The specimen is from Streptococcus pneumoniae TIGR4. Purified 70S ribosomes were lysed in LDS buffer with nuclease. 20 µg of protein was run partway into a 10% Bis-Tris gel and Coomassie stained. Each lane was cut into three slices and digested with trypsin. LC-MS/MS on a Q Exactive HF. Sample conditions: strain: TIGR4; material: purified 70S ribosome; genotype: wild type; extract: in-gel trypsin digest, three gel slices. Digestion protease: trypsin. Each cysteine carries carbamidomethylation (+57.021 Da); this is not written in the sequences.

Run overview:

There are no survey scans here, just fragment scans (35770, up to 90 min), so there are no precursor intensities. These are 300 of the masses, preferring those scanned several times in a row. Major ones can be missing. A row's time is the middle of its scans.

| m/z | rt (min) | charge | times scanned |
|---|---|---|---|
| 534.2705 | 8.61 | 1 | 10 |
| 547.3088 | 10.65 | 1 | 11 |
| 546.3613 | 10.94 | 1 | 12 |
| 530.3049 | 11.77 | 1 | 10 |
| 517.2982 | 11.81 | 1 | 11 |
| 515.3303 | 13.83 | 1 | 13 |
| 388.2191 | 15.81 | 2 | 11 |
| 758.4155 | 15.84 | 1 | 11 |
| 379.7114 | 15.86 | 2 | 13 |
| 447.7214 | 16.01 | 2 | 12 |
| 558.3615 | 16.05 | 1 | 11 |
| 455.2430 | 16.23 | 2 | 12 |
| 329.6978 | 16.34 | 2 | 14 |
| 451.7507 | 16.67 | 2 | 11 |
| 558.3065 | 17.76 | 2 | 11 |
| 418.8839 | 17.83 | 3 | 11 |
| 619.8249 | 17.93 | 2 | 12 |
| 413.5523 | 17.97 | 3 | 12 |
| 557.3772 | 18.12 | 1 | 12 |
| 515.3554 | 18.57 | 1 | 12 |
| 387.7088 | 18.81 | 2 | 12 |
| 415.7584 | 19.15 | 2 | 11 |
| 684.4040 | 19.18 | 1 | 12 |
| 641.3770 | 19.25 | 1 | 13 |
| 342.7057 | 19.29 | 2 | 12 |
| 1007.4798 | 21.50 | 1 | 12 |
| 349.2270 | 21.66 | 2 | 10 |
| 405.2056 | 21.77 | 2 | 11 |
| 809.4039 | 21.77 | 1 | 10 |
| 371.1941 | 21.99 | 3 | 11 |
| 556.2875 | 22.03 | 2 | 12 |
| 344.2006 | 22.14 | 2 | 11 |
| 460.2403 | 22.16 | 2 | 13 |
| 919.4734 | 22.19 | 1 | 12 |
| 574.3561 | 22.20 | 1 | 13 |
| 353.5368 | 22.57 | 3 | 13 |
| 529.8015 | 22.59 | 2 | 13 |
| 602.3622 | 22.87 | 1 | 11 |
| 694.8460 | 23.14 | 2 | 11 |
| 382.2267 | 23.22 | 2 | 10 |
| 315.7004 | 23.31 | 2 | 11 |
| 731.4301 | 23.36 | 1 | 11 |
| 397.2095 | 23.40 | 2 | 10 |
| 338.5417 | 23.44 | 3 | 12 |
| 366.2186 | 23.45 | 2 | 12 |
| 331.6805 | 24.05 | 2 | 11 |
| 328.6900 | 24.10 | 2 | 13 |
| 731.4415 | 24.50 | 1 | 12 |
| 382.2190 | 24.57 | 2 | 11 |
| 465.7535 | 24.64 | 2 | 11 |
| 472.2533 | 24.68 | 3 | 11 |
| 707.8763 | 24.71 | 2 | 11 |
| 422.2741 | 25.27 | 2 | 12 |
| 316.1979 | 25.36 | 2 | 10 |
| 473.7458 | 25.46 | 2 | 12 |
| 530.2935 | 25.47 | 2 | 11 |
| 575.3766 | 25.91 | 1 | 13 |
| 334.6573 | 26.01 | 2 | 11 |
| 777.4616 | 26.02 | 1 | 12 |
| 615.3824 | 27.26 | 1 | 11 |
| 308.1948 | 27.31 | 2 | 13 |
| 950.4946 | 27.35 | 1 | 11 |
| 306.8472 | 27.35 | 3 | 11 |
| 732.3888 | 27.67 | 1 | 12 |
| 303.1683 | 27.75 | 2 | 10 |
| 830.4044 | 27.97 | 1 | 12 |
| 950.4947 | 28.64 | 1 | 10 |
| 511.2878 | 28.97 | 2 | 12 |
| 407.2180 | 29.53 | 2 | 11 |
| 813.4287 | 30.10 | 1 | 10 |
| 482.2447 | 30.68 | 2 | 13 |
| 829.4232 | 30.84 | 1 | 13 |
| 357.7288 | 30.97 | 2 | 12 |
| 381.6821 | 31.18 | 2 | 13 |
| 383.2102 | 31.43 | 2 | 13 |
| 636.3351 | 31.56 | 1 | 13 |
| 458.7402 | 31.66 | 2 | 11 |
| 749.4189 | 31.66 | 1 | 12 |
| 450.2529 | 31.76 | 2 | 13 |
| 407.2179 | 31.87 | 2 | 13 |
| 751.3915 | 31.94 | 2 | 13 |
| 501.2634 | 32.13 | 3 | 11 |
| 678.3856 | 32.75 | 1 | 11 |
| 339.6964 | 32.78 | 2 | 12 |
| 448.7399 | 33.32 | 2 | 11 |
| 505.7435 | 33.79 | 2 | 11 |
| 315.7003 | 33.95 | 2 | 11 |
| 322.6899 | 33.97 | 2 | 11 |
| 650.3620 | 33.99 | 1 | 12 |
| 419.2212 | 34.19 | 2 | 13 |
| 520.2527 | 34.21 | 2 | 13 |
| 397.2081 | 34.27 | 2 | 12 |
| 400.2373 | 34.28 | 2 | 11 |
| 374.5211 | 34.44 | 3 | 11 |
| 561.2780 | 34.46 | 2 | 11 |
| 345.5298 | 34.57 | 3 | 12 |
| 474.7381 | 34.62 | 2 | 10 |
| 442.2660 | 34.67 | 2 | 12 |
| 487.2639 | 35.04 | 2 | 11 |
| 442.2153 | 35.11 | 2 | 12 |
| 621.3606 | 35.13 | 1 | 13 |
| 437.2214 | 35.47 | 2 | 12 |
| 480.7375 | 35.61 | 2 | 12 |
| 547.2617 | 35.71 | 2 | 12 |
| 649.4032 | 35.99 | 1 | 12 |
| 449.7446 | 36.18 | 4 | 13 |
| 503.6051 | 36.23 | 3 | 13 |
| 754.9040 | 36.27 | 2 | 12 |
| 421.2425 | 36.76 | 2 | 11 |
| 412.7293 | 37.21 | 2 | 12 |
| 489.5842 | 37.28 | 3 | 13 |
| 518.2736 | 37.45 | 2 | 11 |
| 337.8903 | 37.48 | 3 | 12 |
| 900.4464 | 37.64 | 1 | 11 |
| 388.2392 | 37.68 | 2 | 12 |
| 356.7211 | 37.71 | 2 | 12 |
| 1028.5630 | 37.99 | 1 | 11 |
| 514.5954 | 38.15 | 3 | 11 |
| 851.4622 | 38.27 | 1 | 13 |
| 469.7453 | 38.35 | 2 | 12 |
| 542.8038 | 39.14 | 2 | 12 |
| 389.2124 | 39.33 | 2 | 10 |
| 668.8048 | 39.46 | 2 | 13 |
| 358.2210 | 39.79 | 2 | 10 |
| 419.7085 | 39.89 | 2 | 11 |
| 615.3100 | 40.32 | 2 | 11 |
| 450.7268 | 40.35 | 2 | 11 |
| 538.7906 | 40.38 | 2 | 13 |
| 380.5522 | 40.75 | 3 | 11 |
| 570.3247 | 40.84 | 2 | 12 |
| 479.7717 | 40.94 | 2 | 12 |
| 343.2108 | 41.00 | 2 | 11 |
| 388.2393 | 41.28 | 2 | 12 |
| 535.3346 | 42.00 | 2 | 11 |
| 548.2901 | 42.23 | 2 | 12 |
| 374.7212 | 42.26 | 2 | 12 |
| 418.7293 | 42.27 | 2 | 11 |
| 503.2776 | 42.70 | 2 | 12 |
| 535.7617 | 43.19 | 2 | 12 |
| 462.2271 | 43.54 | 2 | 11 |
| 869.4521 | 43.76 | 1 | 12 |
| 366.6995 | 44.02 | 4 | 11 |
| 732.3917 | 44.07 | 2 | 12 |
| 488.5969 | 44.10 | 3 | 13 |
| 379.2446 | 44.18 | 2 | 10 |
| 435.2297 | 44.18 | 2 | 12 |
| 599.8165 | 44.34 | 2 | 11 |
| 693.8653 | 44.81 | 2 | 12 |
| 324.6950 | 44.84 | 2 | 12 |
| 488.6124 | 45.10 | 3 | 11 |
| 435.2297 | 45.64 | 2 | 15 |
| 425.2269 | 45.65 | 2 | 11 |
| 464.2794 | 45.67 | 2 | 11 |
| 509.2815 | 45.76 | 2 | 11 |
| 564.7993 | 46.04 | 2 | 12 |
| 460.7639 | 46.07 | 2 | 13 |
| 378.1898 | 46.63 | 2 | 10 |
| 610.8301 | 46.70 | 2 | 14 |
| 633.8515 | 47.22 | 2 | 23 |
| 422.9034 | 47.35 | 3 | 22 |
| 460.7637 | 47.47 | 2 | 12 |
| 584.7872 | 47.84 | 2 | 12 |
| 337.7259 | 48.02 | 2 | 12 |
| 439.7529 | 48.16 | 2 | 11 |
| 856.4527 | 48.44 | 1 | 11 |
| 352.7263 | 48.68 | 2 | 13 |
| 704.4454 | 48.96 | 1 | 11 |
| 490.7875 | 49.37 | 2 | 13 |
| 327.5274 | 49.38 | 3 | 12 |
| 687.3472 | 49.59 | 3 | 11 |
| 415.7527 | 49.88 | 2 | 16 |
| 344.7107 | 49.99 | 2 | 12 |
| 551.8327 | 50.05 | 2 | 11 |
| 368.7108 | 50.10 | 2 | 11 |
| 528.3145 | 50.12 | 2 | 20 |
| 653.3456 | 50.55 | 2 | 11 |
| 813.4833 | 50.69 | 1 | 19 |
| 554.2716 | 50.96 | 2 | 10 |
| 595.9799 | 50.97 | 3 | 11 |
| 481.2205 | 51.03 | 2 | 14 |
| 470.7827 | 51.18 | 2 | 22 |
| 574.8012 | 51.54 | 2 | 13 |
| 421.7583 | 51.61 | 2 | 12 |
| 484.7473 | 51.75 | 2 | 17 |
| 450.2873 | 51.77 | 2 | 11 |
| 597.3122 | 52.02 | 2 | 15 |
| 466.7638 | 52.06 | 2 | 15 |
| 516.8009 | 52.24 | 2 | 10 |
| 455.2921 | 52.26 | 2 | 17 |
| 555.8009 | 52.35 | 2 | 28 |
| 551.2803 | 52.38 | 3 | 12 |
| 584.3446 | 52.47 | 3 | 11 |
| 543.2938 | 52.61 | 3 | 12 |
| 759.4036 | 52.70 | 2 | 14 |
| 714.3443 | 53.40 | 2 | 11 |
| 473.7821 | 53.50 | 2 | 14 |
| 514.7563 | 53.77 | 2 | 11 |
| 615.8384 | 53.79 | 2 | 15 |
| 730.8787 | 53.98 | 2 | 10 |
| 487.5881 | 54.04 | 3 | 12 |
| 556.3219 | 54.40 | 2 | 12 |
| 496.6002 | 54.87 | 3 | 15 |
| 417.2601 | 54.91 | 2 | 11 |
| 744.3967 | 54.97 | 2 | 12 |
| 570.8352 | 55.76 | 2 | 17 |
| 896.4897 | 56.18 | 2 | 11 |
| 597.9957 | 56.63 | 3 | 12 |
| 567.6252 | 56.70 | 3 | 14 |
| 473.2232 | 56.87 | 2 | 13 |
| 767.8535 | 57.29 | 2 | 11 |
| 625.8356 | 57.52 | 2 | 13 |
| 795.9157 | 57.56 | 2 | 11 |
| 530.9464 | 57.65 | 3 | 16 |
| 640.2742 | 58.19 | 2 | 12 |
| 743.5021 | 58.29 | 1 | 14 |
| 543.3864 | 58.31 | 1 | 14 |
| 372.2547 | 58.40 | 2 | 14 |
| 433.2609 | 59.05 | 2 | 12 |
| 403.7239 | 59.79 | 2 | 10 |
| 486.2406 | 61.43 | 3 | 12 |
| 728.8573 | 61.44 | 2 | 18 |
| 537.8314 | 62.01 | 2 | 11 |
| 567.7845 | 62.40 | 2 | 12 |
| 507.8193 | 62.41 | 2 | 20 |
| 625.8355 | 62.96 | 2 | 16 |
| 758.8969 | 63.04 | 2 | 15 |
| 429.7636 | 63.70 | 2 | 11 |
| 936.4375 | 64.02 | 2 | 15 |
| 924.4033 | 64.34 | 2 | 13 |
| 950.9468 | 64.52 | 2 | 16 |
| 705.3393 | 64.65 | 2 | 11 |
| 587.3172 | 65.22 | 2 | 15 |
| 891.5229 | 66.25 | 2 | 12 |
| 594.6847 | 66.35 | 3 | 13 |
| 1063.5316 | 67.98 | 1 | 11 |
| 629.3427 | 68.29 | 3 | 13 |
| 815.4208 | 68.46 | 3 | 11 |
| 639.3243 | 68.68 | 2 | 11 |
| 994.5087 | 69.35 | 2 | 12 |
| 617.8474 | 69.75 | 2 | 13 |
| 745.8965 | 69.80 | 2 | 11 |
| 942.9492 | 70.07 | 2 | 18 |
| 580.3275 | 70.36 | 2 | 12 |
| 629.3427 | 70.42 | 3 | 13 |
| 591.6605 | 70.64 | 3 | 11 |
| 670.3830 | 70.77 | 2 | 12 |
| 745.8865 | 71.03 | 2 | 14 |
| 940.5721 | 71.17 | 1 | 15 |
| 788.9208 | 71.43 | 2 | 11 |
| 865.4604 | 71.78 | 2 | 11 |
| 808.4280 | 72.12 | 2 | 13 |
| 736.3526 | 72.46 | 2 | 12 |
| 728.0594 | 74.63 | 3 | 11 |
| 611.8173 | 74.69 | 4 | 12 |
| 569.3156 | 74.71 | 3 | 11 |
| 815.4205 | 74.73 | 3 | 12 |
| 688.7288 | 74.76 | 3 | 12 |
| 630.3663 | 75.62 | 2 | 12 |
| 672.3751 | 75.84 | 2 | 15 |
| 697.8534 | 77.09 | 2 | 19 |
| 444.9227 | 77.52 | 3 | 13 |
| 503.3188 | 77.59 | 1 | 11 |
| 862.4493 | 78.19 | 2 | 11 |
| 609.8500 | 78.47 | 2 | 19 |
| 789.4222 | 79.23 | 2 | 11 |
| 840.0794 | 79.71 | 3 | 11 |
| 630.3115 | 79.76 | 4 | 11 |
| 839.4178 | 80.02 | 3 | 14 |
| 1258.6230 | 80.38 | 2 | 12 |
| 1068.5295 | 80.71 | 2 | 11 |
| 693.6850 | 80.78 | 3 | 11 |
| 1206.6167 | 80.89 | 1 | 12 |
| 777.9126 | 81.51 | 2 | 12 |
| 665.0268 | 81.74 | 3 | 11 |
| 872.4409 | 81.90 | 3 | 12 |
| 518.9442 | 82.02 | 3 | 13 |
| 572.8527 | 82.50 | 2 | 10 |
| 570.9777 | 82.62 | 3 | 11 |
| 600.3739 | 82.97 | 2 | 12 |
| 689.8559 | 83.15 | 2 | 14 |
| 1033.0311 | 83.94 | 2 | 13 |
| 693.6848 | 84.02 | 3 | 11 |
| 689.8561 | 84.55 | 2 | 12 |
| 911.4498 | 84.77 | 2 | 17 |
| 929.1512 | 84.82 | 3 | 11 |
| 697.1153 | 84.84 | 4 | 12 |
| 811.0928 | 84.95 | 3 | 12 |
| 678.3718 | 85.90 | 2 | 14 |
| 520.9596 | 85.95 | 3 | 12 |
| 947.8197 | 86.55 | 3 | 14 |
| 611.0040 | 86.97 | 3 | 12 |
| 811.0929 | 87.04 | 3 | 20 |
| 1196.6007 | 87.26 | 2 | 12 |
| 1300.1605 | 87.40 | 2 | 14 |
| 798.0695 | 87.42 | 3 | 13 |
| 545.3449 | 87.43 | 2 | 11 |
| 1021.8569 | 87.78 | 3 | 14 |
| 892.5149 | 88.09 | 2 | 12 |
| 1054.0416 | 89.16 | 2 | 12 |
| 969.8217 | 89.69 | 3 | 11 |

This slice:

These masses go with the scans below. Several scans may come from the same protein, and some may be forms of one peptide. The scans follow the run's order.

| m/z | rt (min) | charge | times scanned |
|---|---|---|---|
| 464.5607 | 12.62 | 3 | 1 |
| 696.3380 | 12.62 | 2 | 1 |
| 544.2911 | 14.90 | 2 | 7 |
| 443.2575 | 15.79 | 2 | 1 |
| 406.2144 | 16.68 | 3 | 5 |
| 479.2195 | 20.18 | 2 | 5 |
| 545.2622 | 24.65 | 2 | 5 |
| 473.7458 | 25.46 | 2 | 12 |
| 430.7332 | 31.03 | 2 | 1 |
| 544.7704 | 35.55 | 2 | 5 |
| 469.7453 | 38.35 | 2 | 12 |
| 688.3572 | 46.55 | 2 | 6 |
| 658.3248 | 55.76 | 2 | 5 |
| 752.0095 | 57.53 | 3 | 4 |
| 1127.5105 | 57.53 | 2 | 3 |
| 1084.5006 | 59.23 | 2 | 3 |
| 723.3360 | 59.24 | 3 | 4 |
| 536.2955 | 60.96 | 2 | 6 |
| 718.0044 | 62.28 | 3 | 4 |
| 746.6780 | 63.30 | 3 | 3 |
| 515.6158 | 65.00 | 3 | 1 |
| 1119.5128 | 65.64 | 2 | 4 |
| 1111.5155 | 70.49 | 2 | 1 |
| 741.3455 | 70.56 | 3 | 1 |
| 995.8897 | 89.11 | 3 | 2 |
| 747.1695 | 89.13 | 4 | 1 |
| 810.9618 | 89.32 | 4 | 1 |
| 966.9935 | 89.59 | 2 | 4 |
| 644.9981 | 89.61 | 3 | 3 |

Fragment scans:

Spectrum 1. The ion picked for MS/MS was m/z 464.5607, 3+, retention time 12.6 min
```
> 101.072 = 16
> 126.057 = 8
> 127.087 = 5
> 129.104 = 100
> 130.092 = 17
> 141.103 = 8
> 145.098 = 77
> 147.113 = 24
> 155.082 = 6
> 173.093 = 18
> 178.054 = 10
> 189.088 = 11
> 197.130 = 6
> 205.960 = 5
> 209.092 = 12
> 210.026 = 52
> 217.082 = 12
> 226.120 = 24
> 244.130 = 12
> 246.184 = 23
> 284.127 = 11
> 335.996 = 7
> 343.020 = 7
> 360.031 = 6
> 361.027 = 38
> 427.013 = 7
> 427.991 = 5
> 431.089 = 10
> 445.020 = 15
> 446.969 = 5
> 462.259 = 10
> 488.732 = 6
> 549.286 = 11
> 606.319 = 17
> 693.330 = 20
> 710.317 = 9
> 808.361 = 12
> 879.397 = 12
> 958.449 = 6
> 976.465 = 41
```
Matched peaks:
129.104  y1-H2O+
145.098  a2+
147.113  y1+
155.082  b2-H2O+
173.093  b2+
189.088  internal SE-CO
217.082  internal SE
244.130  internal DK
246.184  y2+
284.127  internal PAD
462.259  y4+
488.732  y10++
549.286  y5+
606.319  y6+
693.330  y7+
808.361  y8+
879.397  y9+
958.449  y10-H2O+
976.465  y10+
Putative peptide: TADKPADSGSSEVK
ID confidence: 99%
Other possibilities: -

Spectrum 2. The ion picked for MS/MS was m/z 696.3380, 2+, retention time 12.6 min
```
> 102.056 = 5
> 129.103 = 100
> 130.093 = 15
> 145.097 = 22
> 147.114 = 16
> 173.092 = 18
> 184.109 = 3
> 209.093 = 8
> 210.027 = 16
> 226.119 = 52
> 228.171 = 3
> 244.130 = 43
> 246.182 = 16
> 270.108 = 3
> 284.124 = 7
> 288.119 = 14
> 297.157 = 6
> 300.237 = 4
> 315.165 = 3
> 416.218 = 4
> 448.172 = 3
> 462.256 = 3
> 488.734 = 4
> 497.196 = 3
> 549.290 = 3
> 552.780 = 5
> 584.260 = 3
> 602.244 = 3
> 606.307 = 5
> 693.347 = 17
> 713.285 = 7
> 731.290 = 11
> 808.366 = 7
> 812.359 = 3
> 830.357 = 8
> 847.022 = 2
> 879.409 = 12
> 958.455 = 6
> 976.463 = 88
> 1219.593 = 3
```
The same neutral mass as scan 1, at another charge and at about the same time. Shared peaks include that scan's y2+, y4+, y5+, y6+, y8+, y9+, y10+ and y10++.
Matched peaks:
102.056  imm. E
129.103  y1-H2O+
145.097  a2+
147.114  y1+
173.092  b2+
228.171  y2-H2O+
244.130  internal DK
246.182  y2+
270.108  b3-H2O+
284.124  internal PAD
288.119  b3+
315.165  internal ADK
416.218  b4+
462.256  y4+
488.734  y10++
549.290  y5+
552.780  y11++
606.307  y6+
693.347  y7+
808.366  y8+
879.409  y9+
958.455  y10-H2O+
976.463  y10+
1219.593  y12+
Putative peptide: TADKPADSGSSEVK
ID confidence: 99%
Other possibilities: -

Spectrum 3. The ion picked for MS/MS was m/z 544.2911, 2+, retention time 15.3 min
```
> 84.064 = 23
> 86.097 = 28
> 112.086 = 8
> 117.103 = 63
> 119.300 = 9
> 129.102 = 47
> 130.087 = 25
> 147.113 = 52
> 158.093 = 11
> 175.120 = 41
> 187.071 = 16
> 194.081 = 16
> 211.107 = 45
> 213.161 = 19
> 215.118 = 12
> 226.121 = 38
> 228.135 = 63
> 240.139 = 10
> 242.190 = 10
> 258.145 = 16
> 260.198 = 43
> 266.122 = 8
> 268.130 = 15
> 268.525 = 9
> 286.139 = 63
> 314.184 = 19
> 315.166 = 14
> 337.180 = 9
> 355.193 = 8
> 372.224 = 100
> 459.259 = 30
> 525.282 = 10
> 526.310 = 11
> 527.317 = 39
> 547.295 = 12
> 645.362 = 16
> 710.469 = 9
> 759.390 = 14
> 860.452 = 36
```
Matched peaks:
129.102  y1-H2O+
130.087  y1-NH3+
147.113  y1+
211.107  b2-NH3+
228.135  b2+
258.145  y2-NH3+
315.166  internal TNV
355.193  y3-NH3+
372.224  y3+
459.259  y4+
645.362  y6+
759.390  y7+
860.452  y8+
Putative peptide: VQTNVSSPQK
ID confidence: 99%
Other possibilities: -

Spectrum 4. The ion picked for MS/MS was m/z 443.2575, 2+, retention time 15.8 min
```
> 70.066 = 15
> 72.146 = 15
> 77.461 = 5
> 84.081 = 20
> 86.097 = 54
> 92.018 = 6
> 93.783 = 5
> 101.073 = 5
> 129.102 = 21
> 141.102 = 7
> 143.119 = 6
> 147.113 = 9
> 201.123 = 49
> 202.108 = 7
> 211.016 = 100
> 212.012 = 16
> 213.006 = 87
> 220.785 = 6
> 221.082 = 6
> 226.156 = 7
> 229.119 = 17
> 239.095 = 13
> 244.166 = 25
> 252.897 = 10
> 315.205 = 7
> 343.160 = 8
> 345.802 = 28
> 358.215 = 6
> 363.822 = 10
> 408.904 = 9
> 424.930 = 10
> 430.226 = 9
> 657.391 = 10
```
Matched peaks:
70.066  imm. P
84.081  imm. K-NH3
86.097  imm. L/I
129.102  y1-H2O+
147.113  y1+
201.123  a2+
226.156  y2-H2O+
229.119  b2+
244.166  y2+
315.205  y3+
430.226  y4+
657.391  y6+
Putative peptide: DLVKDAPK
ID confidence: 99%
Other possibilities: -

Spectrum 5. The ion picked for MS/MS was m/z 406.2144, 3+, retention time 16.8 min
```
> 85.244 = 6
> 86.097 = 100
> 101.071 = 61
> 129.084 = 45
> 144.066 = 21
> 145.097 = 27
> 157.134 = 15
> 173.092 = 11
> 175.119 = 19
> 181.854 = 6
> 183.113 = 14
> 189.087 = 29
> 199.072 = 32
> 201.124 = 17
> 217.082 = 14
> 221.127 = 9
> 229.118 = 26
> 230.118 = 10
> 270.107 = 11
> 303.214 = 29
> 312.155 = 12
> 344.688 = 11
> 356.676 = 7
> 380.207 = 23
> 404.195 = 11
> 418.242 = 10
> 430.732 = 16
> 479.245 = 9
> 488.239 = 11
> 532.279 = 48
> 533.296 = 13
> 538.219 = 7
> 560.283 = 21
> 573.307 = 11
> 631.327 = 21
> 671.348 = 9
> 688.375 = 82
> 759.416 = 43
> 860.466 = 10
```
Matched peaks:
86.097  imm. L/I
101.071  a2+
145.097  internal TA-CO
173.092  internal TA
189.087  internal DT-CO
199.072  internal DT-H2O
201.124  internal LD-CO
217.082  internal DT
229.118  internal LD
303.214  y2+
344.688  y6++
380.207  y7++
418.242  y3+
430.732  y8++
479.245  y9-H2O++
488.239  y9++
532.279  y4+
671.348  y6-NH3+
688.375  y6+
759.416  y7+
860.466  y8+
Putative peptide: GALDTAGVNDRK
ID confidence: 99%
Other possibilities: -

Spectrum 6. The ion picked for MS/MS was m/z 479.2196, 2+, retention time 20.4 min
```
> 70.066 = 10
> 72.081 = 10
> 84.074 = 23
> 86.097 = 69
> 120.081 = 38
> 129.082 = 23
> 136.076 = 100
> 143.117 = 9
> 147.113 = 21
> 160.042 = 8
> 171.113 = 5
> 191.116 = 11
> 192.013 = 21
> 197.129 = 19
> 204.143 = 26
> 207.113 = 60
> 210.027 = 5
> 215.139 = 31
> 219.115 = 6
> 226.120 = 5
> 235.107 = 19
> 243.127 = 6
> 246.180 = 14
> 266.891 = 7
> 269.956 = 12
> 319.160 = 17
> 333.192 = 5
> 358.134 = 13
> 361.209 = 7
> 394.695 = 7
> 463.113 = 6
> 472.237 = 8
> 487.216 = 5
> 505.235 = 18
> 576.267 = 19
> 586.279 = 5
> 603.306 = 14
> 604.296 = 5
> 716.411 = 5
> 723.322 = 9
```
Matched peaks:
120.081  imm. F
136.076  imm. Y
147.113  y1+
191.116  internal AF-CO
207.113  a2+
219.115  internal AF
235.107  b2+
319.160  y3+
487.216  y5-H2O+
505.235  y5+
576.267  y6+
723.322  y7+
Putative peptide: YAFAGEDGK
ID confidence: 99%
Other possibilities: -

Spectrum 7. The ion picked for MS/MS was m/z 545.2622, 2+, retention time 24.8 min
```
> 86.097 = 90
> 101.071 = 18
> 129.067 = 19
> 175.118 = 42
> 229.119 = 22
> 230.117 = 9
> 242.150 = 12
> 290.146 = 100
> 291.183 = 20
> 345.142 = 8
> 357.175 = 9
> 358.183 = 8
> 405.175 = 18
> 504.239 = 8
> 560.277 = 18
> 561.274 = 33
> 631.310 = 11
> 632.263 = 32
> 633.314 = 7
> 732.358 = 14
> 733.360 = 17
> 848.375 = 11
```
Matched peaks:
86.097  imm. L/I
101.071  a2+
129.067  b2+
175.118  y1+
229.119  internal LD
242.150  b3+
290.146  y2+
345.142  internal DTAG
357.175  b4+
405.175  y3+
504.239  y4+
733.360  y7+
848.375  y8+
Putative peptide: GALDTAGVN(+0.98)DR
ID confidence: 99%
Other possibilities: -

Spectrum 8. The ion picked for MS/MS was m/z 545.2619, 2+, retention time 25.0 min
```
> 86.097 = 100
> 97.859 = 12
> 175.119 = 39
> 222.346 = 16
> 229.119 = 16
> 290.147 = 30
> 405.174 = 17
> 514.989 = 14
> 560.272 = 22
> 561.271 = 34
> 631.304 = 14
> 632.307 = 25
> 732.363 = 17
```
Same precursor as scan 7 and at about the same time. Shared peaks include scan 7's y1+, y2+ and y3+.
Matched peaks:
86.097  imm. L/I
175.119  y1+
229.119  internal LD
290.147  y2+
405.174  y3+
561.271  y5+
632.307  y6+
Putative peptide: GALDTAGVN(+0.98)DR
ID confidence: 98%
Other possibilities: -

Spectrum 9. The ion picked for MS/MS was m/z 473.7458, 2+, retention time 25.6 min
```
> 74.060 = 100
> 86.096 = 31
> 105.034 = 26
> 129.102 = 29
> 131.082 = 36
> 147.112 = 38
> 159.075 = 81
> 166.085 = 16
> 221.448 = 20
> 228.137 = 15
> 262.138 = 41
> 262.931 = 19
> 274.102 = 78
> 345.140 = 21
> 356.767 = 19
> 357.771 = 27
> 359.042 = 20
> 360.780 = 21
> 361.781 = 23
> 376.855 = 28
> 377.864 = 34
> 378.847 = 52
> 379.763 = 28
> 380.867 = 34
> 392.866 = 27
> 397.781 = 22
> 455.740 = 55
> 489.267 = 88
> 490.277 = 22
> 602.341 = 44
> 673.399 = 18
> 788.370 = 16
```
Matched peaks:
74.060  a1+
86.096  imm. L/I
129.102  y1-H2O+
131.082  a2+
147.112  y1+
159.075  b2+
262.138  y2+
274.102  b3+
345.140  b4+
489.267  y5+
602.341  y6+
673.399  y7+
Putative peptide: TGDALGGLDK
ID confidence: 99%
Other possibilities: -

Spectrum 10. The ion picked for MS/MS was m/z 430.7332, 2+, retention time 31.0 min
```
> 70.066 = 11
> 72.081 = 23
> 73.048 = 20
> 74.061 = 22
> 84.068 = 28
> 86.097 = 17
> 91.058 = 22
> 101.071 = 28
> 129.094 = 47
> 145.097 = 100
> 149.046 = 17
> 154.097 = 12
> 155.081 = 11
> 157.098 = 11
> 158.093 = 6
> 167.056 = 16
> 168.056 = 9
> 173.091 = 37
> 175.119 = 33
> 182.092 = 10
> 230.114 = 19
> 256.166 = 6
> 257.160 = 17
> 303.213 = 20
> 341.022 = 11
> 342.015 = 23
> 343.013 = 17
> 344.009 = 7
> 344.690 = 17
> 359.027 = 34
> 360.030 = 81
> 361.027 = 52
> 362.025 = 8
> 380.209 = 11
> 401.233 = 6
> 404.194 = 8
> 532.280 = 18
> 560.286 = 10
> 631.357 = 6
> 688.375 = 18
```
Compared with scan 5, the neutral mass is about 356.17 Da lighter. The peaks in common include that scan's y2+, y4+, y6+, y6++ and y7++.
Matched peaks:
72.081  imm. V
74.061  a1+
145.097  a2+
155.081  b2-H2O+
173.091  b2+
230.114  b3+
303.213  y2+
344.690  y6++
380.209  y7++
532.280  y4+
631.357  y5+
688.375  y6+
Putative peptide: TAGVNDRK
ID confidence: 98%
Other possibilities: -

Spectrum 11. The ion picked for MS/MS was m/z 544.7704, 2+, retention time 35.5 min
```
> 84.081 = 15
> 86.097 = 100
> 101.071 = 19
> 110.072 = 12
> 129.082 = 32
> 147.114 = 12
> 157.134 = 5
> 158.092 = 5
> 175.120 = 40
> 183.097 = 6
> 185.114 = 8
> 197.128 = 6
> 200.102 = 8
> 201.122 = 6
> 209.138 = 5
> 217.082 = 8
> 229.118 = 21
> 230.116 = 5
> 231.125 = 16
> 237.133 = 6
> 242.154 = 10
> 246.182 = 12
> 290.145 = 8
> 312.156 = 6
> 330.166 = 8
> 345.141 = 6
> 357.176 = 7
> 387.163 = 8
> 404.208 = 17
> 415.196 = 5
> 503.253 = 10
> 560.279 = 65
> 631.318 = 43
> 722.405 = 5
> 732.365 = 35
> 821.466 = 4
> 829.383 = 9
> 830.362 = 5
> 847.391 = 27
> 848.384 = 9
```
Against scan 8, the neutral mass is about 0.98 Da lighter. Recurring here: scan 8's y1+ and y2+. Moved by the same mass: scan 8's y5+ to 560.279, y6+ to 631.318.
Matched peaks:
86.097  imm. L/I
101.071  a2+
158.092  y1-NH3+
175.120  y1+
201.122  internal LD-CO
217.082  internal DT
229.118  internal LD
242.154  b3+
290.145  y2+
312.156  internal LDT-H2O
330.166  internal LDT
345.141  internal DTAG
357.176  b4+
387.163  y3-NH3+
415.196  y8-H2O++
503.253  y4+
560.279  y5+
631.318  y6+
732.365  y7+
829.383  y8-H2O+
830.362  y8-NH3+
847.391  y8+
Putative peptide: GALDTAGVNDR
ID confidence: 99%
Other possibilities: -

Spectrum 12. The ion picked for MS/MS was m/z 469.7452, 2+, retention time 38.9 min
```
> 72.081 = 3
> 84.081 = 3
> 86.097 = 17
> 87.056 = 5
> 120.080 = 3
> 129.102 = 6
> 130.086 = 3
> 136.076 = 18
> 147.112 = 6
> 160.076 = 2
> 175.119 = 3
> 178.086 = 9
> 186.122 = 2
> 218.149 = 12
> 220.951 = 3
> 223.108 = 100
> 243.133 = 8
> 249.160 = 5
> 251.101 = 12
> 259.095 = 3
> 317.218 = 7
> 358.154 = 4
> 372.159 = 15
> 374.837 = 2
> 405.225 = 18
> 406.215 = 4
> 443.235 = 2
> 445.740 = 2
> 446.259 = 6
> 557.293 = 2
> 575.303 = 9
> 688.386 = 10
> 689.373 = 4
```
Matched peaks:
72.081  imm. V
84.081  imm. K-NH3
86.097  imm. L/I
129.102  y1-H2O+
130.086  y1-NH3+
136.076  imm. Y
147.112  y1+
218.149  y2+
223.108  a2+
243.133  internal IE
251.101  b2+
317.218  y3+
446.259  y4+
557.293  y5-H2O+
575.303  y5+
688.386  y6+
Putative peptide: SYIEEVAK
ID confidence: 99%
Other possibilities: -

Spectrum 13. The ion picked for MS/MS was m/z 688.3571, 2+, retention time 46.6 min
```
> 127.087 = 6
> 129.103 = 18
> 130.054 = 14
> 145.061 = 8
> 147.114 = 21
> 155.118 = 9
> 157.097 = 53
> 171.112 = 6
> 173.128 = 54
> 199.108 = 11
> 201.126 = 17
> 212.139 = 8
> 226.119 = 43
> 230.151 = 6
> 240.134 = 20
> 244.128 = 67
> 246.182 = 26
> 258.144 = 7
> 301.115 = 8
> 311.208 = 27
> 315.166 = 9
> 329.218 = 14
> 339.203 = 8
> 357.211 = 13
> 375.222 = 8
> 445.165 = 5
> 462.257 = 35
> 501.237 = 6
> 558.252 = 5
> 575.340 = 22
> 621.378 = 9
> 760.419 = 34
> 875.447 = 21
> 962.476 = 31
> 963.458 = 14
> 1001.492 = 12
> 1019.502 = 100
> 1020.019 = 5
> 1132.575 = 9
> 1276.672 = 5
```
Matched peaks:
129.103  a2+
145.061  internal GS
147.114  y1+
157.097  b2+
171.112  internal LG
173.128  internal SL-CO
201.126  internal SL
226.119  b3-H2O+
240.134  internal GSL-H2O
244.128  b3+
246.182  y2+
258.144  internal GSL
301.115  internal DGQ
315.166  internal GSLG
329.218  a4+
339.203  b4-H2O+
357.211  b4+
375.222  y3+
462.257  y4+
575.340  y5+
760.419  y7+
875.447  y8+
962.476  y9+
1001.492  b11+
1019.502  y10+
1132.575  y11+
Putative peptide: VGSLGSDGQLSEVK
ID confidence: 99%
Other possibilities: -

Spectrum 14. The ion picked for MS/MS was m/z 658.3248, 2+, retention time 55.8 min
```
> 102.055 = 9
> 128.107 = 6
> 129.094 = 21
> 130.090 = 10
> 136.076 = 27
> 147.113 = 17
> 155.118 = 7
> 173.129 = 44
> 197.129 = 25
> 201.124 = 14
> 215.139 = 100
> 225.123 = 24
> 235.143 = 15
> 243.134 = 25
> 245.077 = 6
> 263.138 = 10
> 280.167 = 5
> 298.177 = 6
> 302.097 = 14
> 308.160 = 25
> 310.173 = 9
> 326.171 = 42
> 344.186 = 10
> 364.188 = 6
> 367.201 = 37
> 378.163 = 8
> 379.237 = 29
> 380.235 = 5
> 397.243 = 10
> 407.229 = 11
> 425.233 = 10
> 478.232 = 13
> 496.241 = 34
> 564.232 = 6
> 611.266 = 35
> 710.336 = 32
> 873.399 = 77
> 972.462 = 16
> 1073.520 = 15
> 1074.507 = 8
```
Matched peaks:
102.055  a1+
136.076  imm. Y
147.113  y1+
173.129  internal TV-CO
201.124  internal TV
215.139  a2+
225.123  b2-H2O+
235.143  internal VY-CO
243.134  b2+
245.077  internal DE
263.138  internal VY
302.097  internal DEG
310.173  y2+
326.171  b3-H2O+
344.186  b3+
364.188  internal TVY
367.201  y3+
378.163  internal YVD
425.233  b4-H2O+
478.232  y4-H2O+
496.241  y4+
611.266  y5+
710.336  y6+
873.399  y7+
972.462  y8+
1073.520  y9+
Putative peptide: ELTVYVDEGYK
ID confidence: 99%
Other possibilities: -

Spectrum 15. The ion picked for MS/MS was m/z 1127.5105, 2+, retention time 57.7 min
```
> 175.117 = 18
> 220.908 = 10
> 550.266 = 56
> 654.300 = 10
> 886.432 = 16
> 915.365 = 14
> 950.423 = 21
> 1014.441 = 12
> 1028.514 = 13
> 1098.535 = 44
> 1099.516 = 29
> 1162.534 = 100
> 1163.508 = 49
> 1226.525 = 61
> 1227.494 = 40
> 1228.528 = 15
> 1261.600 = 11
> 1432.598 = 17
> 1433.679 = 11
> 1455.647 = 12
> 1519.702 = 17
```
Matched peaks:
175.117  y1+
550.266  y4+
654.300  b6-NH3+
915.365  y7+
1014.441  y8+
1028.514  b10+
1226.525  y10+
1261.600  y11-CH4SO+
Putative peptide: LSLDNQSGNVPDVM(+15.99)M(+15.99)APYDR
ID confidence: 90%
Other possibilities: -

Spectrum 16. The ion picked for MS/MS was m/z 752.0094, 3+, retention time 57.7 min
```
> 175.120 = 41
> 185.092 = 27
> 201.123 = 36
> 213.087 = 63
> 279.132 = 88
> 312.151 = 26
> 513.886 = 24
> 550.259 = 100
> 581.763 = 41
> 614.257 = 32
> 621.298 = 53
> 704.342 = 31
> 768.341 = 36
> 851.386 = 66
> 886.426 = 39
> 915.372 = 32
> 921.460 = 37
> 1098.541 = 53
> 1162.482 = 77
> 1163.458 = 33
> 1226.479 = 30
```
Same neutral mass as scan 15, at another charge and at about the same time. The peaks in common include scan 15's y1+, y4+ and y7+.
Matched peaks:
175.120  y1+
201.123  b2+
550.259  y4+
621.298  y5+
768.341  y6+
915.372  y7+
Putative peptide: LSLDNQSGNVPDVM(+15.99)M(+15.99)APYDR
ID confidence: 90%
Other possibilities: -

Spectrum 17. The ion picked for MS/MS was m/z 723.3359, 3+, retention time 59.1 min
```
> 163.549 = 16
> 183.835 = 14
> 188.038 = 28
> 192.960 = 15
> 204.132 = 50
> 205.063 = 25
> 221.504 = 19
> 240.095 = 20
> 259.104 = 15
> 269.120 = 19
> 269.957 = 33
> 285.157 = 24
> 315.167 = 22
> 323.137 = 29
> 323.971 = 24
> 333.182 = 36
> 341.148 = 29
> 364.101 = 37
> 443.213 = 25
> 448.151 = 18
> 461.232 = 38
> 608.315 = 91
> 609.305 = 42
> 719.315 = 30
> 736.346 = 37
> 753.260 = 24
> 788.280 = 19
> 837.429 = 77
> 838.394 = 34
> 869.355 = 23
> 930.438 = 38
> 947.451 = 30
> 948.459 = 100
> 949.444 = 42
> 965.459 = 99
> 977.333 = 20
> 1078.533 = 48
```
Matched peaks:
204.132  y2+
205.063  b2+
269.120  b3-CH4SO+
315.167  y3-H2O+
333.182  y3+
443.213  y4-H2O+
448.151  b4+
461.232  y4+
608.315  y5+
736.346  y6+
788.280  b8-H2O+
947.451  y8-H2O+
948.459  y8-NH3+
965.459  y8+
1078.533  y9+
Putative peptide: GM(+15.99)QDTEGAGNLIQTQFQEGK
ID confidence: 90%
Other possibilities: -

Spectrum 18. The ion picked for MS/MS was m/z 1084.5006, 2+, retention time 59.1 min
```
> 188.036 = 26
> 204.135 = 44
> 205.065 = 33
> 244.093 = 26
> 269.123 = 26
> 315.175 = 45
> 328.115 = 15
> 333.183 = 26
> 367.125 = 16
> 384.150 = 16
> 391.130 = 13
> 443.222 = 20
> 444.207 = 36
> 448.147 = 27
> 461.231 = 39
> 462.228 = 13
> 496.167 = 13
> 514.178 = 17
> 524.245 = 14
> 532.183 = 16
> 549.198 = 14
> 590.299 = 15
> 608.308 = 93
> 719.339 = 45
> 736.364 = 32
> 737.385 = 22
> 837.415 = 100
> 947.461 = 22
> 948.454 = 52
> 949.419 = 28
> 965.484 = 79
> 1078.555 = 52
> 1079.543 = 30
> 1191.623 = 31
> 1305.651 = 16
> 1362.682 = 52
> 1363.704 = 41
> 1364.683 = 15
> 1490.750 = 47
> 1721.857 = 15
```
The same neutral mass as scan 17, in a different charge state and at about the same time. Shared peaks include that scan's b2+, b4+, y2+, y3+, y4+, y5+ and y9+.
Matched peaks:
204.135  y2+
205.065  b2+
244.093  internal QD
269.123  b3-CH4SO+
333.183  y3+
384.150  b4-CH4SO+
391.130  internal M(+15.99)QD
443.222  y4-H2O+
444.207  y4-NH3+
448.147  b4+
461.231  y4+
549.198  b5+
590.299  y5-H2O+
608.308  y5+
719.339  y6-NH3+
736.364  y6+
737.385  y14-NH3++
837.415  y7+
947.461  y8-H2O+
948.454  y8-NH3+
965.484  y8+
1078.555  y9+
1191.623  y10+
1362.682  y12+
1490.750  y14+
Putative peptide: GM(+15.99)QDTEGAGNLIQTQFQEGK
ID confidence: 99%
Other possibilities: -

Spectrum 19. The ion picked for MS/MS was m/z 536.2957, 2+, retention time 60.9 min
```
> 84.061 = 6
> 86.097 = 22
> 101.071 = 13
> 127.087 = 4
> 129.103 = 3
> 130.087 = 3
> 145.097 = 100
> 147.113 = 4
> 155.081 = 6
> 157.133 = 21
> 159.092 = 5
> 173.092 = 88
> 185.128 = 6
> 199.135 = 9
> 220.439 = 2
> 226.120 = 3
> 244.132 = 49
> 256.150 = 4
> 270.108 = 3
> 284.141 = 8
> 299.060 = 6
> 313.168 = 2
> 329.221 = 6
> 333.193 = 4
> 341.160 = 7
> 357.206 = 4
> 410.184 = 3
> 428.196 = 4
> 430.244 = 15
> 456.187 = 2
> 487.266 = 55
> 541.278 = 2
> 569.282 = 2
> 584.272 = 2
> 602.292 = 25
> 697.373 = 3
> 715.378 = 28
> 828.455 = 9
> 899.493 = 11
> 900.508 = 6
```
Matched peaks:
86.097  imm. L/I
129.103  y1-H2O+
130.087  y1-NH3+
145.097  a2+
147.113  y1+
155.081  b2-H2O+
157.133  internal AI-CO
159.092  imm. W
173.092  b2+
185.128  internal AI
226.120  b3-H2O+
244.132  b3+
270.108  internal DGP
284.141  internal PW
333.193  y2+
341.160  internal GPW
430.244  y3+
456.187  internal DGPW
487.266  y4+
602.292  y5+
697.373  y6-H2O+
715.378  y6+
828.455  y7+
899.493  y8+
Putative peptide: TAAIIDGPWK
ID confidence: 99%
Other possibilities: -

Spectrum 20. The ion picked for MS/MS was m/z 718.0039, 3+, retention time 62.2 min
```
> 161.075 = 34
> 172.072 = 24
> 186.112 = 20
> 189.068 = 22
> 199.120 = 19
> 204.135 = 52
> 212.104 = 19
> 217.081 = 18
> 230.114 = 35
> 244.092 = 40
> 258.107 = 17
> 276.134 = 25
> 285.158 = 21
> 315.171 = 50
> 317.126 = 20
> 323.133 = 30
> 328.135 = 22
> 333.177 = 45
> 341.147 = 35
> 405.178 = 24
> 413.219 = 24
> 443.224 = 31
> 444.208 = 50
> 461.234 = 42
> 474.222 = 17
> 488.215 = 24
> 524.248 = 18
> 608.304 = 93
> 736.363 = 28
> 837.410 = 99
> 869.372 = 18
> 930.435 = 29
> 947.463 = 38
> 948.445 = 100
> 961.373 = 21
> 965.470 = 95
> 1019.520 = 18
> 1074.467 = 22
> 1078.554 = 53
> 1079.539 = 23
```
Compared with scan 17, the neutral mass is about 16.00 Da lighter. Recurring here: scan 17's y2+, y3+, y4+, y5+, y6+, y8+ and y9+. Shifted by that mass: scan 17's b2+ to 189.068.
Matched peaks:
161.075  a2+
172.072  internal GN
189.068  b2+
204.135  y2+
212.104  internal QT-H2O
217.081  internal DT
230.114  internal QT
244.092  internal QD
258.107  internal QE
276.134  internal QF
285.158  internal GNL
317.126  b3+
333.177  y3+
405.178  internal FQE
443.224  y4-H2O+
444.208  y4-NH3+
461.234  y4+
608.304  y5+
736.363  y6+
837.410  y7+
947.463  y8-H2O+
948.445  y8-NH3+
961.373  b10+
965.470  y8+
1078.554  y9+
Putative peptide: GMQDTEGAGNLIQTQFQEGK
ID confidence: 99%
Other possibilities: -

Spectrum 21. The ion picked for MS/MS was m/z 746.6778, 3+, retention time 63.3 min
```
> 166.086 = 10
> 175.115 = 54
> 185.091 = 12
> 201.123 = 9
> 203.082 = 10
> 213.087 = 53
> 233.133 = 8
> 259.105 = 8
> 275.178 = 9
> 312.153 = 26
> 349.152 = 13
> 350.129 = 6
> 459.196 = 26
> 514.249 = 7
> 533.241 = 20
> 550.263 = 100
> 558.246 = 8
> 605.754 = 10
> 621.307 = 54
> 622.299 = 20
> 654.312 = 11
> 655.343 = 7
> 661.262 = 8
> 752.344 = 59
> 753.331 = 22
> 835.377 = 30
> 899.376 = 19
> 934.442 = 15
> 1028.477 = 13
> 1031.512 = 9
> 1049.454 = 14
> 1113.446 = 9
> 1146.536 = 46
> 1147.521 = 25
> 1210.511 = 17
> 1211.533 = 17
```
Compared with scan 16, this peptide measures about 15.99 Da lighter. The peaks in common include that scan's b2+, y4+ and y5+. Moved by the same mass: that scan's y6+ to 752.344, y7+ to 899.376.
Matched peaks:
201.123  b2+
259.105  internal SGN
533.241  y4-NH3+
550.263  y4+
605.754  y10++
621.307  y5+
654.312  b6-NH3+
752.344  y6+
835.377  y7-CH4SO+
899.376  y7+
934.442  y8-CH4SO+
1210.511  y10+
Putative peptide: LSLDNQSGNVPDVM(+15.99)MAPYDR
ID confidence: 90%
Other possibilities: -

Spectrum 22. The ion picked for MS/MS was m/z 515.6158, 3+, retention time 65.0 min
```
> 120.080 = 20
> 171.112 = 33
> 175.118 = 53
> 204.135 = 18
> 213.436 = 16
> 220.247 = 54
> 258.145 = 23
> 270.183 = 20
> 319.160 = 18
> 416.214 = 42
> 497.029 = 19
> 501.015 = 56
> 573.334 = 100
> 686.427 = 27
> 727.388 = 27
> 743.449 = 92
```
Matched peaks:
204.135  y2+
319.160  y3+
416.214  y4+
727.388  y7+
Putative peptide: VNYGVATIPTLPN(+0.98)GK
ID confidence: 85%
Other possibilities: -

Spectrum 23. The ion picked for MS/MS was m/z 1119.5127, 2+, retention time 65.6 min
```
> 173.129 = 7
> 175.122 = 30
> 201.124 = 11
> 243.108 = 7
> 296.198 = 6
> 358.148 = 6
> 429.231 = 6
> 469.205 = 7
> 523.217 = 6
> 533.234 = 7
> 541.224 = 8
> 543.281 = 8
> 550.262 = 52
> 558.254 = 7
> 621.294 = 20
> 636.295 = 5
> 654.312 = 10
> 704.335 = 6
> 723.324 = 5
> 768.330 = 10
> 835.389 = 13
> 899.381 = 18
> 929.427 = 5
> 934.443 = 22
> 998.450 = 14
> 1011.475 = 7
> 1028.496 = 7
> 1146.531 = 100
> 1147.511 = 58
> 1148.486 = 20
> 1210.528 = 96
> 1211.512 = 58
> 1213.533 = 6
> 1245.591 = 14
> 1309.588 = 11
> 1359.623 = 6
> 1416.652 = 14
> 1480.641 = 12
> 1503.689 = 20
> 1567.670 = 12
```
Same neutral mass as scan 21, at another charge, but 2 min later. A modification may sit on another residue here, which would move the fragments between the two sites. Recurring here: that scan's b2+, y4+, y5+, y7+ and y10+.
Matched peaks:
173.129  a2+
201.124  b2+
243.108  internal NQ
296.198  b3-H2O+
429.231  b4+
533.234  y4-NH3+
543.281  b5+
550.262  y4+
621.294  y5+
654.312  b6-NH3+
704.335  y6-CH4SO+
768.330  y6+
899.381  y7+
929.427  b9+
934.443  y8-CH4SO+
998.450  y8+
1011.475  b10-NH3+
1028.496  b10+
1210.528  y10+
1245.591  y11-CH4SO+
1309.588  y11+
1359.623  y12-CH4SO+
1416.652  y13-CH4SO+
1480.641  y13+
1503.689  y14-CH4SO+
1567.670  y14+
Putative peptide: LSLDNQSGNVPDVMM(+15.99)APYDR
ID confidence: 90%
Other possibilities: LSLDNQSGNVPDVM(+15.99)MAPYDR (prob. 5%)
Localization is not certain.

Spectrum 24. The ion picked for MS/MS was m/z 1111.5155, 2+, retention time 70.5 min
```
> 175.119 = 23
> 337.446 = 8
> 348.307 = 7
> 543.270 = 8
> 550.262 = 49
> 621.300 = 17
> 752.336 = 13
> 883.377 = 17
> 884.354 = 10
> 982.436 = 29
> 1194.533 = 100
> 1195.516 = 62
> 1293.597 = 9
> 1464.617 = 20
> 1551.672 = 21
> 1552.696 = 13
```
Against scan 23, this peptide measures about 15.99 Da lighter. Shared peaks include scan 23's b5+, y4+ and y5+. Shifted by that mass: scan 23's y6+ to 752.336, y7+ to 883.377, y8+ to 982.436, y10+ to 1194.533, y11+ to 1293.597.
Matched peaks:
175.119  y1+
543.270  b5+
550.262  y4+
621.300  y5+
752.336  y6+
883.377  y7+
982.436  y8+
1194.533  y10+
1293.597  y11+
1551.672  y14+
Putative peptide: LSLDNQSGNVPDVMMAPYDR
ID confidence: 99%
Other possibilities: -

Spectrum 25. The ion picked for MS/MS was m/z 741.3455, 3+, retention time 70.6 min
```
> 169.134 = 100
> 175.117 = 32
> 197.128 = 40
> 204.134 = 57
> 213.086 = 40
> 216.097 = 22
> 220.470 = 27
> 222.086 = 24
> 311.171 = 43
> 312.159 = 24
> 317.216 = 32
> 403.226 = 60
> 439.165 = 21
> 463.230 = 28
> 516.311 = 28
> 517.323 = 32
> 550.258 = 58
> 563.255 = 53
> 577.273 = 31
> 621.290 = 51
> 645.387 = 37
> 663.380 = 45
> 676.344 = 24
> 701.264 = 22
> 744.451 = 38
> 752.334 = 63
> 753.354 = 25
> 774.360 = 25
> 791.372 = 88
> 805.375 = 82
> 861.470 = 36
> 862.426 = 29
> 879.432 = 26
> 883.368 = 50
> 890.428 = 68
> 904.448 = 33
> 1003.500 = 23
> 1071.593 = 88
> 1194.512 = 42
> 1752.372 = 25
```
Same neutral mass as scan 24, in a different charge state and at about the same time. The peaks in common include that scan's y1+, y4+, y5+, y6+, y7+ and y10+.
Matched peaks:
175.117  y1+
550.258  y4+
621.290  y5+
752.334  y6+
883.368  y7+
1194.512  y10+
Putative peptide: LSLDNQSGNVPDVMMAPYDR
ID confidence: 90%
Other possibilities: -

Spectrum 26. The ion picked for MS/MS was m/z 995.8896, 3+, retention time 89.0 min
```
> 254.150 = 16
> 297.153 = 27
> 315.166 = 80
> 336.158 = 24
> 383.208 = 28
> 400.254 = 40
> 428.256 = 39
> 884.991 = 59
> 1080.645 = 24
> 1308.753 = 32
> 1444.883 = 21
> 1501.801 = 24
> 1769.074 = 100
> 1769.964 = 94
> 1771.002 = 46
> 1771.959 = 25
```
Matched peaks:
297.153  b3-H2O+
315.166  b3+
336.158  internal TAY
400.254  a4+
428.256  b4+
884.991  y16++
1501.801  y13+
Putative peptide: LSNLIEVTAYIPGIGHNLQEHSVVLLR
ID confidence: 60%
Other possibilities: -

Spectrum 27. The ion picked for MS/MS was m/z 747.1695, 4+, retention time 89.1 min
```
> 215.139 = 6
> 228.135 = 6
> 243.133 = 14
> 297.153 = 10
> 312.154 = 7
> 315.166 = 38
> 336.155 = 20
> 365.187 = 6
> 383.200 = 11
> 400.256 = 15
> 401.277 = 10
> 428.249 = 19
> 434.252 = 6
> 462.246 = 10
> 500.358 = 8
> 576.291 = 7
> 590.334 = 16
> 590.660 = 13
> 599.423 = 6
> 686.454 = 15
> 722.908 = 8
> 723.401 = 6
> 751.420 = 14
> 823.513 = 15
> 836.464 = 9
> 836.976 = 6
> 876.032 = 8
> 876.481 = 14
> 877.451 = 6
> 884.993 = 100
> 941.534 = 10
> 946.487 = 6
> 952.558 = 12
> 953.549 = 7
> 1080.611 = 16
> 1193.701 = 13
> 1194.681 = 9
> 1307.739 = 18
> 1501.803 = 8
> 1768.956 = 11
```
Matched peaks:
215.139  internal IE-CO
228.135  internal NL
243.133  internal IE
297.153  b3-H2O+
315.166  b3+
336.155  internal TAY
400.256  a4+
428.249  b4+
462.246  internal PGIGH
500.358  y4+
576.291  internal PGIGHN
590.334  y16+++
599.423  y5+
686.454  y6+
722.908  y12++
751.420  y13++
823.513  y7+
836.464  y15++
876.481  y16-NH3++
884.993  y16++
941.534  b9+
952.558  y8+
1080.611  y9+
1193.701  y10+
1307.739  y11+
1501.803  y13+
1768.956  y16+
Putative peptide: LSNLIEVTAYIPGIGHNLQEHSVVLLR
ID confidence: 99%
Other possibilities: -

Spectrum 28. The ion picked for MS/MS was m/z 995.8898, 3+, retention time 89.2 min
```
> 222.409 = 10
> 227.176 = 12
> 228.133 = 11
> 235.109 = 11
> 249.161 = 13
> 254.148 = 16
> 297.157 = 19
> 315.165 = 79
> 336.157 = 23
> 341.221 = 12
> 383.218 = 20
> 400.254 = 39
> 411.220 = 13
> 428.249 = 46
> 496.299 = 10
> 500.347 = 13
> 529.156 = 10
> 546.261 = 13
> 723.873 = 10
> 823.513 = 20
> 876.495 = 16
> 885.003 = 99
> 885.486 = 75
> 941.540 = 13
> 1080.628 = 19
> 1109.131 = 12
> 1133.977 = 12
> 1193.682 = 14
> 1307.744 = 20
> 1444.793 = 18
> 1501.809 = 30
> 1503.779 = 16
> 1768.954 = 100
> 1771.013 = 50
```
Same neutral mass as scan 27, in a different charge state and at about the same time. Shared peaks include that scan's y4+, y7+, y9+, y10+, y11+, y13+, y16+ and y16++.
Matched peaks:
227.176  internal LI
228.133  internal NL
235.109  internal AY
297.157  b3-H2O+
315.165  b3+
336.157  internal TAY
400.254  a4+
411.220  b4-NH3+
428.249  b4+
500.347  y4+
823.513  y7+
876.495  y16-NH3++
885.003  y16++
941.540  b9+
1080.628  y9+
1109.131  y20++
1193.682  y10+
1307.744  y11+
1444.793  y12+
1501.809  y13+
1768.954  y16+
Putative peptide: LSNLIEVTAYIPGIGHNLQEHSVVLLR
ID confidence: 90%
Other possibilities: -

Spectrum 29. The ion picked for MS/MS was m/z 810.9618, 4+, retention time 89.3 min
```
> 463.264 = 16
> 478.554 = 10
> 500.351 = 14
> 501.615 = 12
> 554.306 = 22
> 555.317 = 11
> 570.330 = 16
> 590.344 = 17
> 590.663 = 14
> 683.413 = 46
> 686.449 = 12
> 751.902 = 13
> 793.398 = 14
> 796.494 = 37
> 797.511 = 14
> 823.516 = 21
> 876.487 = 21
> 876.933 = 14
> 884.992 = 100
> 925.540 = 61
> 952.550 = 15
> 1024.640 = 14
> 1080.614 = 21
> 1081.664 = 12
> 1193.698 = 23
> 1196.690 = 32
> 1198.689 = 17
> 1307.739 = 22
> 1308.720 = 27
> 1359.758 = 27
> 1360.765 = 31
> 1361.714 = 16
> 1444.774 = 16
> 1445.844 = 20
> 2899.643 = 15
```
Compared with scan 27, the neutral mass is about 255.17 Da heavier. Shared peaks include that scan's y4+, y6+, y7+, y8+, y9+, y10+, y11+ and y16++. Shifted by that mass: scan 27's b3+ to 570.330 (b5+ here), b4+ to 683.413 (b6+ here), b9+ to 1196.690 (b11+ here).
Matched peaks:
500.351  y4+
570.330  b5+
590.344  b11-NH3++
683.413  b6+
686.449  y6+
796.494  b7+
823.516  y7+
876.487  y16-NH3++
884.992  y16++
925.540  b8+
952.550  y8+
1080.614  y9+
1193.698  y10+
1196.690  b11+
1307.739  y11+
1359.758  b12+
1360.765  b12+ isotope
1444.774  y12+
Putative peptide: VRLSNLIEVTAYIPGIGHNLQEHSVVLLR
ID confidence: 99%
Other possibilities: -

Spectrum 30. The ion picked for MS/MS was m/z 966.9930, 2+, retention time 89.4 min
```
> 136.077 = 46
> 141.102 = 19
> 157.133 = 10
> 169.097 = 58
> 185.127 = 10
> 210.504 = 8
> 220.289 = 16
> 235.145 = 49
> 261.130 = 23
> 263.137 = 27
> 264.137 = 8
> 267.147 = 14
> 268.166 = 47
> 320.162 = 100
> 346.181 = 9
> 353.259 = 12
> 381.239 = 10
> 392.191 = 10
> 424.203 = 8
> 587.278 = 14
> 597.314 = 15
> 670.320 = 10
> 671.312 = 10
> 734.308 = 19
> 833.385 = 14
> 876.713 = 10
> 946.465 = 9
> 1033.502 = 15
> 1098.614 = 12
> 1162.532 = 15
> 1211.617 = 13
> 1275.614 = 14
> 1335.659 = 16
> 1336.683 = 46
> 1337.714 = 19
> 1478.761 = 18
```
Matched peaks:
136.077  imm. Y
141.102  internal AP-CO
169.097  internal AP
235.145  a2+
263.137  b2+
268.166  internal PAV
320.162  b3+
587.278  y4+
734.308  y5+
833.385  y6+
946.465  y7+
1033.502  y8+
1162.532  y9+
1211.617  y10-CH4SO+
1275.614  y10+
Putative peptide: VYGAPAVIESLVM(+15.99)YYNK
ID confidence: 99%
Other possibilities: -

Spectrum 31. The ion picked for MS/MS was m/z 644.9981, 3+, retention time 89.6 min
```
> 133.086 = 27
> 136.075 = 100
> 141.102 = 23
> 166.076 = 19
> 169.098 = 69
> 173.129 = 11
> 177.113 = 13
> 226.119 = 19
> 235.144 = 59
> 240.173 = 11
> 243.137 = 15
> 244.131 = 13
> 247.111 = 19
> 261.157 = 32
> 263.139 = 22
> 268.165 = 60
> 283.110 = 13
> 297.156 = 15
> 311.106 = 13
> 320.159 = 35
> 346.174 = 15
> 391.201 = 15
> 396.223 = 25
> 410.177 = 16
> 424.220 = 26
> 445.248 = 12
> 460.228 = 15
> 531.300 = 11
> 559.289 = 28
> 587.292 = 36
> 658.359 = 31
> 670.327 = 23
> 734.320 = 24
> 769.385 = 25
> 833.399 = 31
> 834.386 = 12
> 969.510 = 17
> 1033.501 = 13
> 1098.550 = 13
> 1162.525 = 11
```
Same neutral mass as scan 30, in a different charge state and at about the same time. Recurring here: that scan's b2+, b3+, y4+, y5+, y6+, y8+ and y9+.
Matched peaks:
136.075  imm. Y
141.102  internal AP-CO
169.098  internal AP
226.119  internal GAP
235.144  a2+
243.137  internal IE
244.131  y2-NH3+
247.111  internal VM(+15.99)
261.157  y2+
263.139  b2+
268.165  internal PAV
283.110  internal M(+15.99)Y-CO
297.156  internal GAPA
311.106  internal M(+15.99)Y
320.159  b3+
391.201  b4+
410.177  internal VM(+15.99)Y
424.220  y3+
559.289  b6+
587.292  y4+
658.359  b7+
734.320  y5+
833.399  y6+
969.510  b10-H2O+
1033.501  y8+
1098.550  y9-CH4SO+
1162.525  y9+
Putative peptide: VYGAPAVIESLVM(+15.99)YYNK
ID confidence: 99%
Other possibilities: -

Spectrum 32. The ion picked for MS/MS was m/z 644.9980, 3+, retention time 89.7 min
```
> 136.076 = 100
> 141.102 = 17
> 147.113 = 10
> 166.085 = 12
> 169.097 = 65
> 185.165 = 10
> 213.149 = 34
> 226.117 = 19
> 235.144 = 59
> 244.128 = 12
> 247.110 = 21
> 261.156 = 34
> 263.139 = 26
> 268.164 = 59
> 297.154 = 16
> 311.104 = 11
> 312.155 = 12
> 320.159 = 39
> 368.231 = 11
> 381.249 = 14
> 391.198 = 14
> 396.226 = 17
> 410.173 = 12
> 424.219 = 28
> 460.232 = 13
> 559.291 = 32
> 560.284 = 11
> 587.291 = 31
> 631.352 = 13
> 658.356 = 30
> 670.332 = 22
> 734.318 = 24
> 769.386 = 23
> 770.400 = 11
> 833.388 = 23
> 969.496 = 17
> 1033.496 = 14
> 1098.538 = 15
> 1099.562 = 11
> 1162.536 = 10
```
The same precursor as scan 31 and at about the same time. The peaks in common include scan 31's b7+, y2+, y3+, y4+, y5+, y6+, y8+ and y9+.
Matched peaks:
136.076  imm. Y
141.102  internal AP-CO
147.113  y1+
169.097  internal AP
226.117  internal GAP
235.144  a2+
244.128  y2-NH3+
247.110  internal VM(+15.99)
261.156  y2+
263.139  b2+
268.164  internal PAV
297.154  internal GAPA
311.104  internal M(+15.99)Y
320.159  b3+
381.249  internal PAVI
391.198  b4+
410.173  internal VM(+15.99)Y
424.219  y3+
559.291  b6+
587.291  y4+
658.356  b7+
734.318  y5+
769.386  y6-CH4SO+
833.388  y6+
969.496  b10-H2O+
1033.496  y8+
1162.536  y9+
Putative peptide: VYGAPAVIESLVM(+15.99)YYNK
ID confidence: 99%
Other possibilities: -

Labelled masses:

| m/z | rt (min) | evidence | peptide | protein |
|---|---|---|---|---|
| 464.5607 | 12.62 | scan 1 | TADKPADSGSSEVK | malX |
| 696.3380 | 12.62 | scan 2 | TADKPADSGSSEVK | malX |
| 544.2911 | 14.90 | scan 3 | VQTNVSSPQK | rpsL |
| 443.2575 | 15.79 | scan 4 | DLVKDAPK | malX |
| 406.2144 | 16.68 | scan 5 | GALDTAGVNDRK | rpsL |
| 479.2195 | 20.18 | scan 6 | YAFAGEDGK | malX |
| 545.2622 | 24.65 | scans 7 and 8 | GALDTAGVN(+0.98)DR | rpsL |
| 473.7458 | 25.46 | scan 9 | TGDALGGLDK | malX |
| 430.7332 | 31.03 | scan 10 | TAGVNDRK | rpsL |
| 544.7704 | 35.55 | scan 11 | GALDTAGVNDR | rpsL |
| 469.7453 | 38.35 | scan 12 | SYIEEVAK | malX |
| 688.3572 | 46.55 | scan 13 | VGSLGSDGQLSEVK | malX |
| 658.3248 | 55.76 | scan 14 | ELTVYVDEGYK | malX |
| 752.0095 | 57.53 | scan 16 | LSLDNQSGNVPDVM(+15.99)M(+15.99)APYDR | malX |
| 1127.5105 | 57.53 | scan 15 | LSLDNQSGNVPDVM(+15.99)M(+15.99)APYDR | malX |
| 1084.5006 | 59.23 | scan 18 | GM(+15.99)QDTEGAGNLIQTQFQEGK | malX |
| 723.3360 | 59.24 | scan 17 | GM(+15.99)QDTEGAGNLIQTQFQEGK | malX |
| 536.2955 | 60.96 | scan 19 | TAAIIDGPWK | malX |
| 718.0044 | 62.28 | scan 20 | GMQDTEGAGNLIQTQFQEGK | malX |
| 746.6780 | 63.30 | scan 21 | LSLDNQSGNVPDVM(+15.99)MAPYDR | malX |
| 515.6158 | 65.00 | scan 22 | VNYGVATIPTLPN(+0.98)GK | malX |
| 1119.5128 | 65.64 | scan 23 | LSLDNQSGNVPDVMM(+15.99)APYDR (site uncertain) | malX |
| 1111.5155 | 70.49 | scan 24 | LSLDNQSGNVPDVMMAPYDR | malX |
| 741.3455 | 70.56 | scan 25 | LSLDNQSGNVPDVMMAPYDR | malX |
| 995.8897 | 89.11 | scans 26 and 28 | LSNLIEVTAYIPGIGHNLQEHSVVLLR | rpsL |
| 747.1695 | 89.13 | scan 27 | LSNLIEVTAYIPGIGHNLQEHSVVLLR | rpsL |
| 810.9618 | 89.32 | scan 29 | VRLSNLIEVTAYIPGIGHNLQEHSVVLLR | rpsL |
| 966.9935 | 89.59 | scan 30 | VYGAPAVIESLVM(+15.99)YYNK | malX |
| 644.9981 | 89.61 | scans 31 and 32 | VYGAPAVIESLVM(+15.99)YYNK | malX |

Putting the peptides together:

- Scans 1, 2, 4, 6, 9, 12, 13, 14, 15, 16, 17, 18, 19, 20, 21, 22, 23, 24, 25, 30, 31 and 32: 12 peptides of Maltooligosaccharide ABC transporter solute-binding lipoprotein (malX, P59213). These scans cover residues 29-61, 75-118, 140-164, 178-186, 246-275 and 284-298 of its 423 residues.
- Scans 3, 5, 7, 8, 10, 11, 27, 28 and 29: 6 peptides of Small ribosomal subunit protein uS12 (rpsL, P0A4A7). These scans cover residues 34-43, 68-96 and 113-124 of its 137 residues. Scan 26 may belong here too.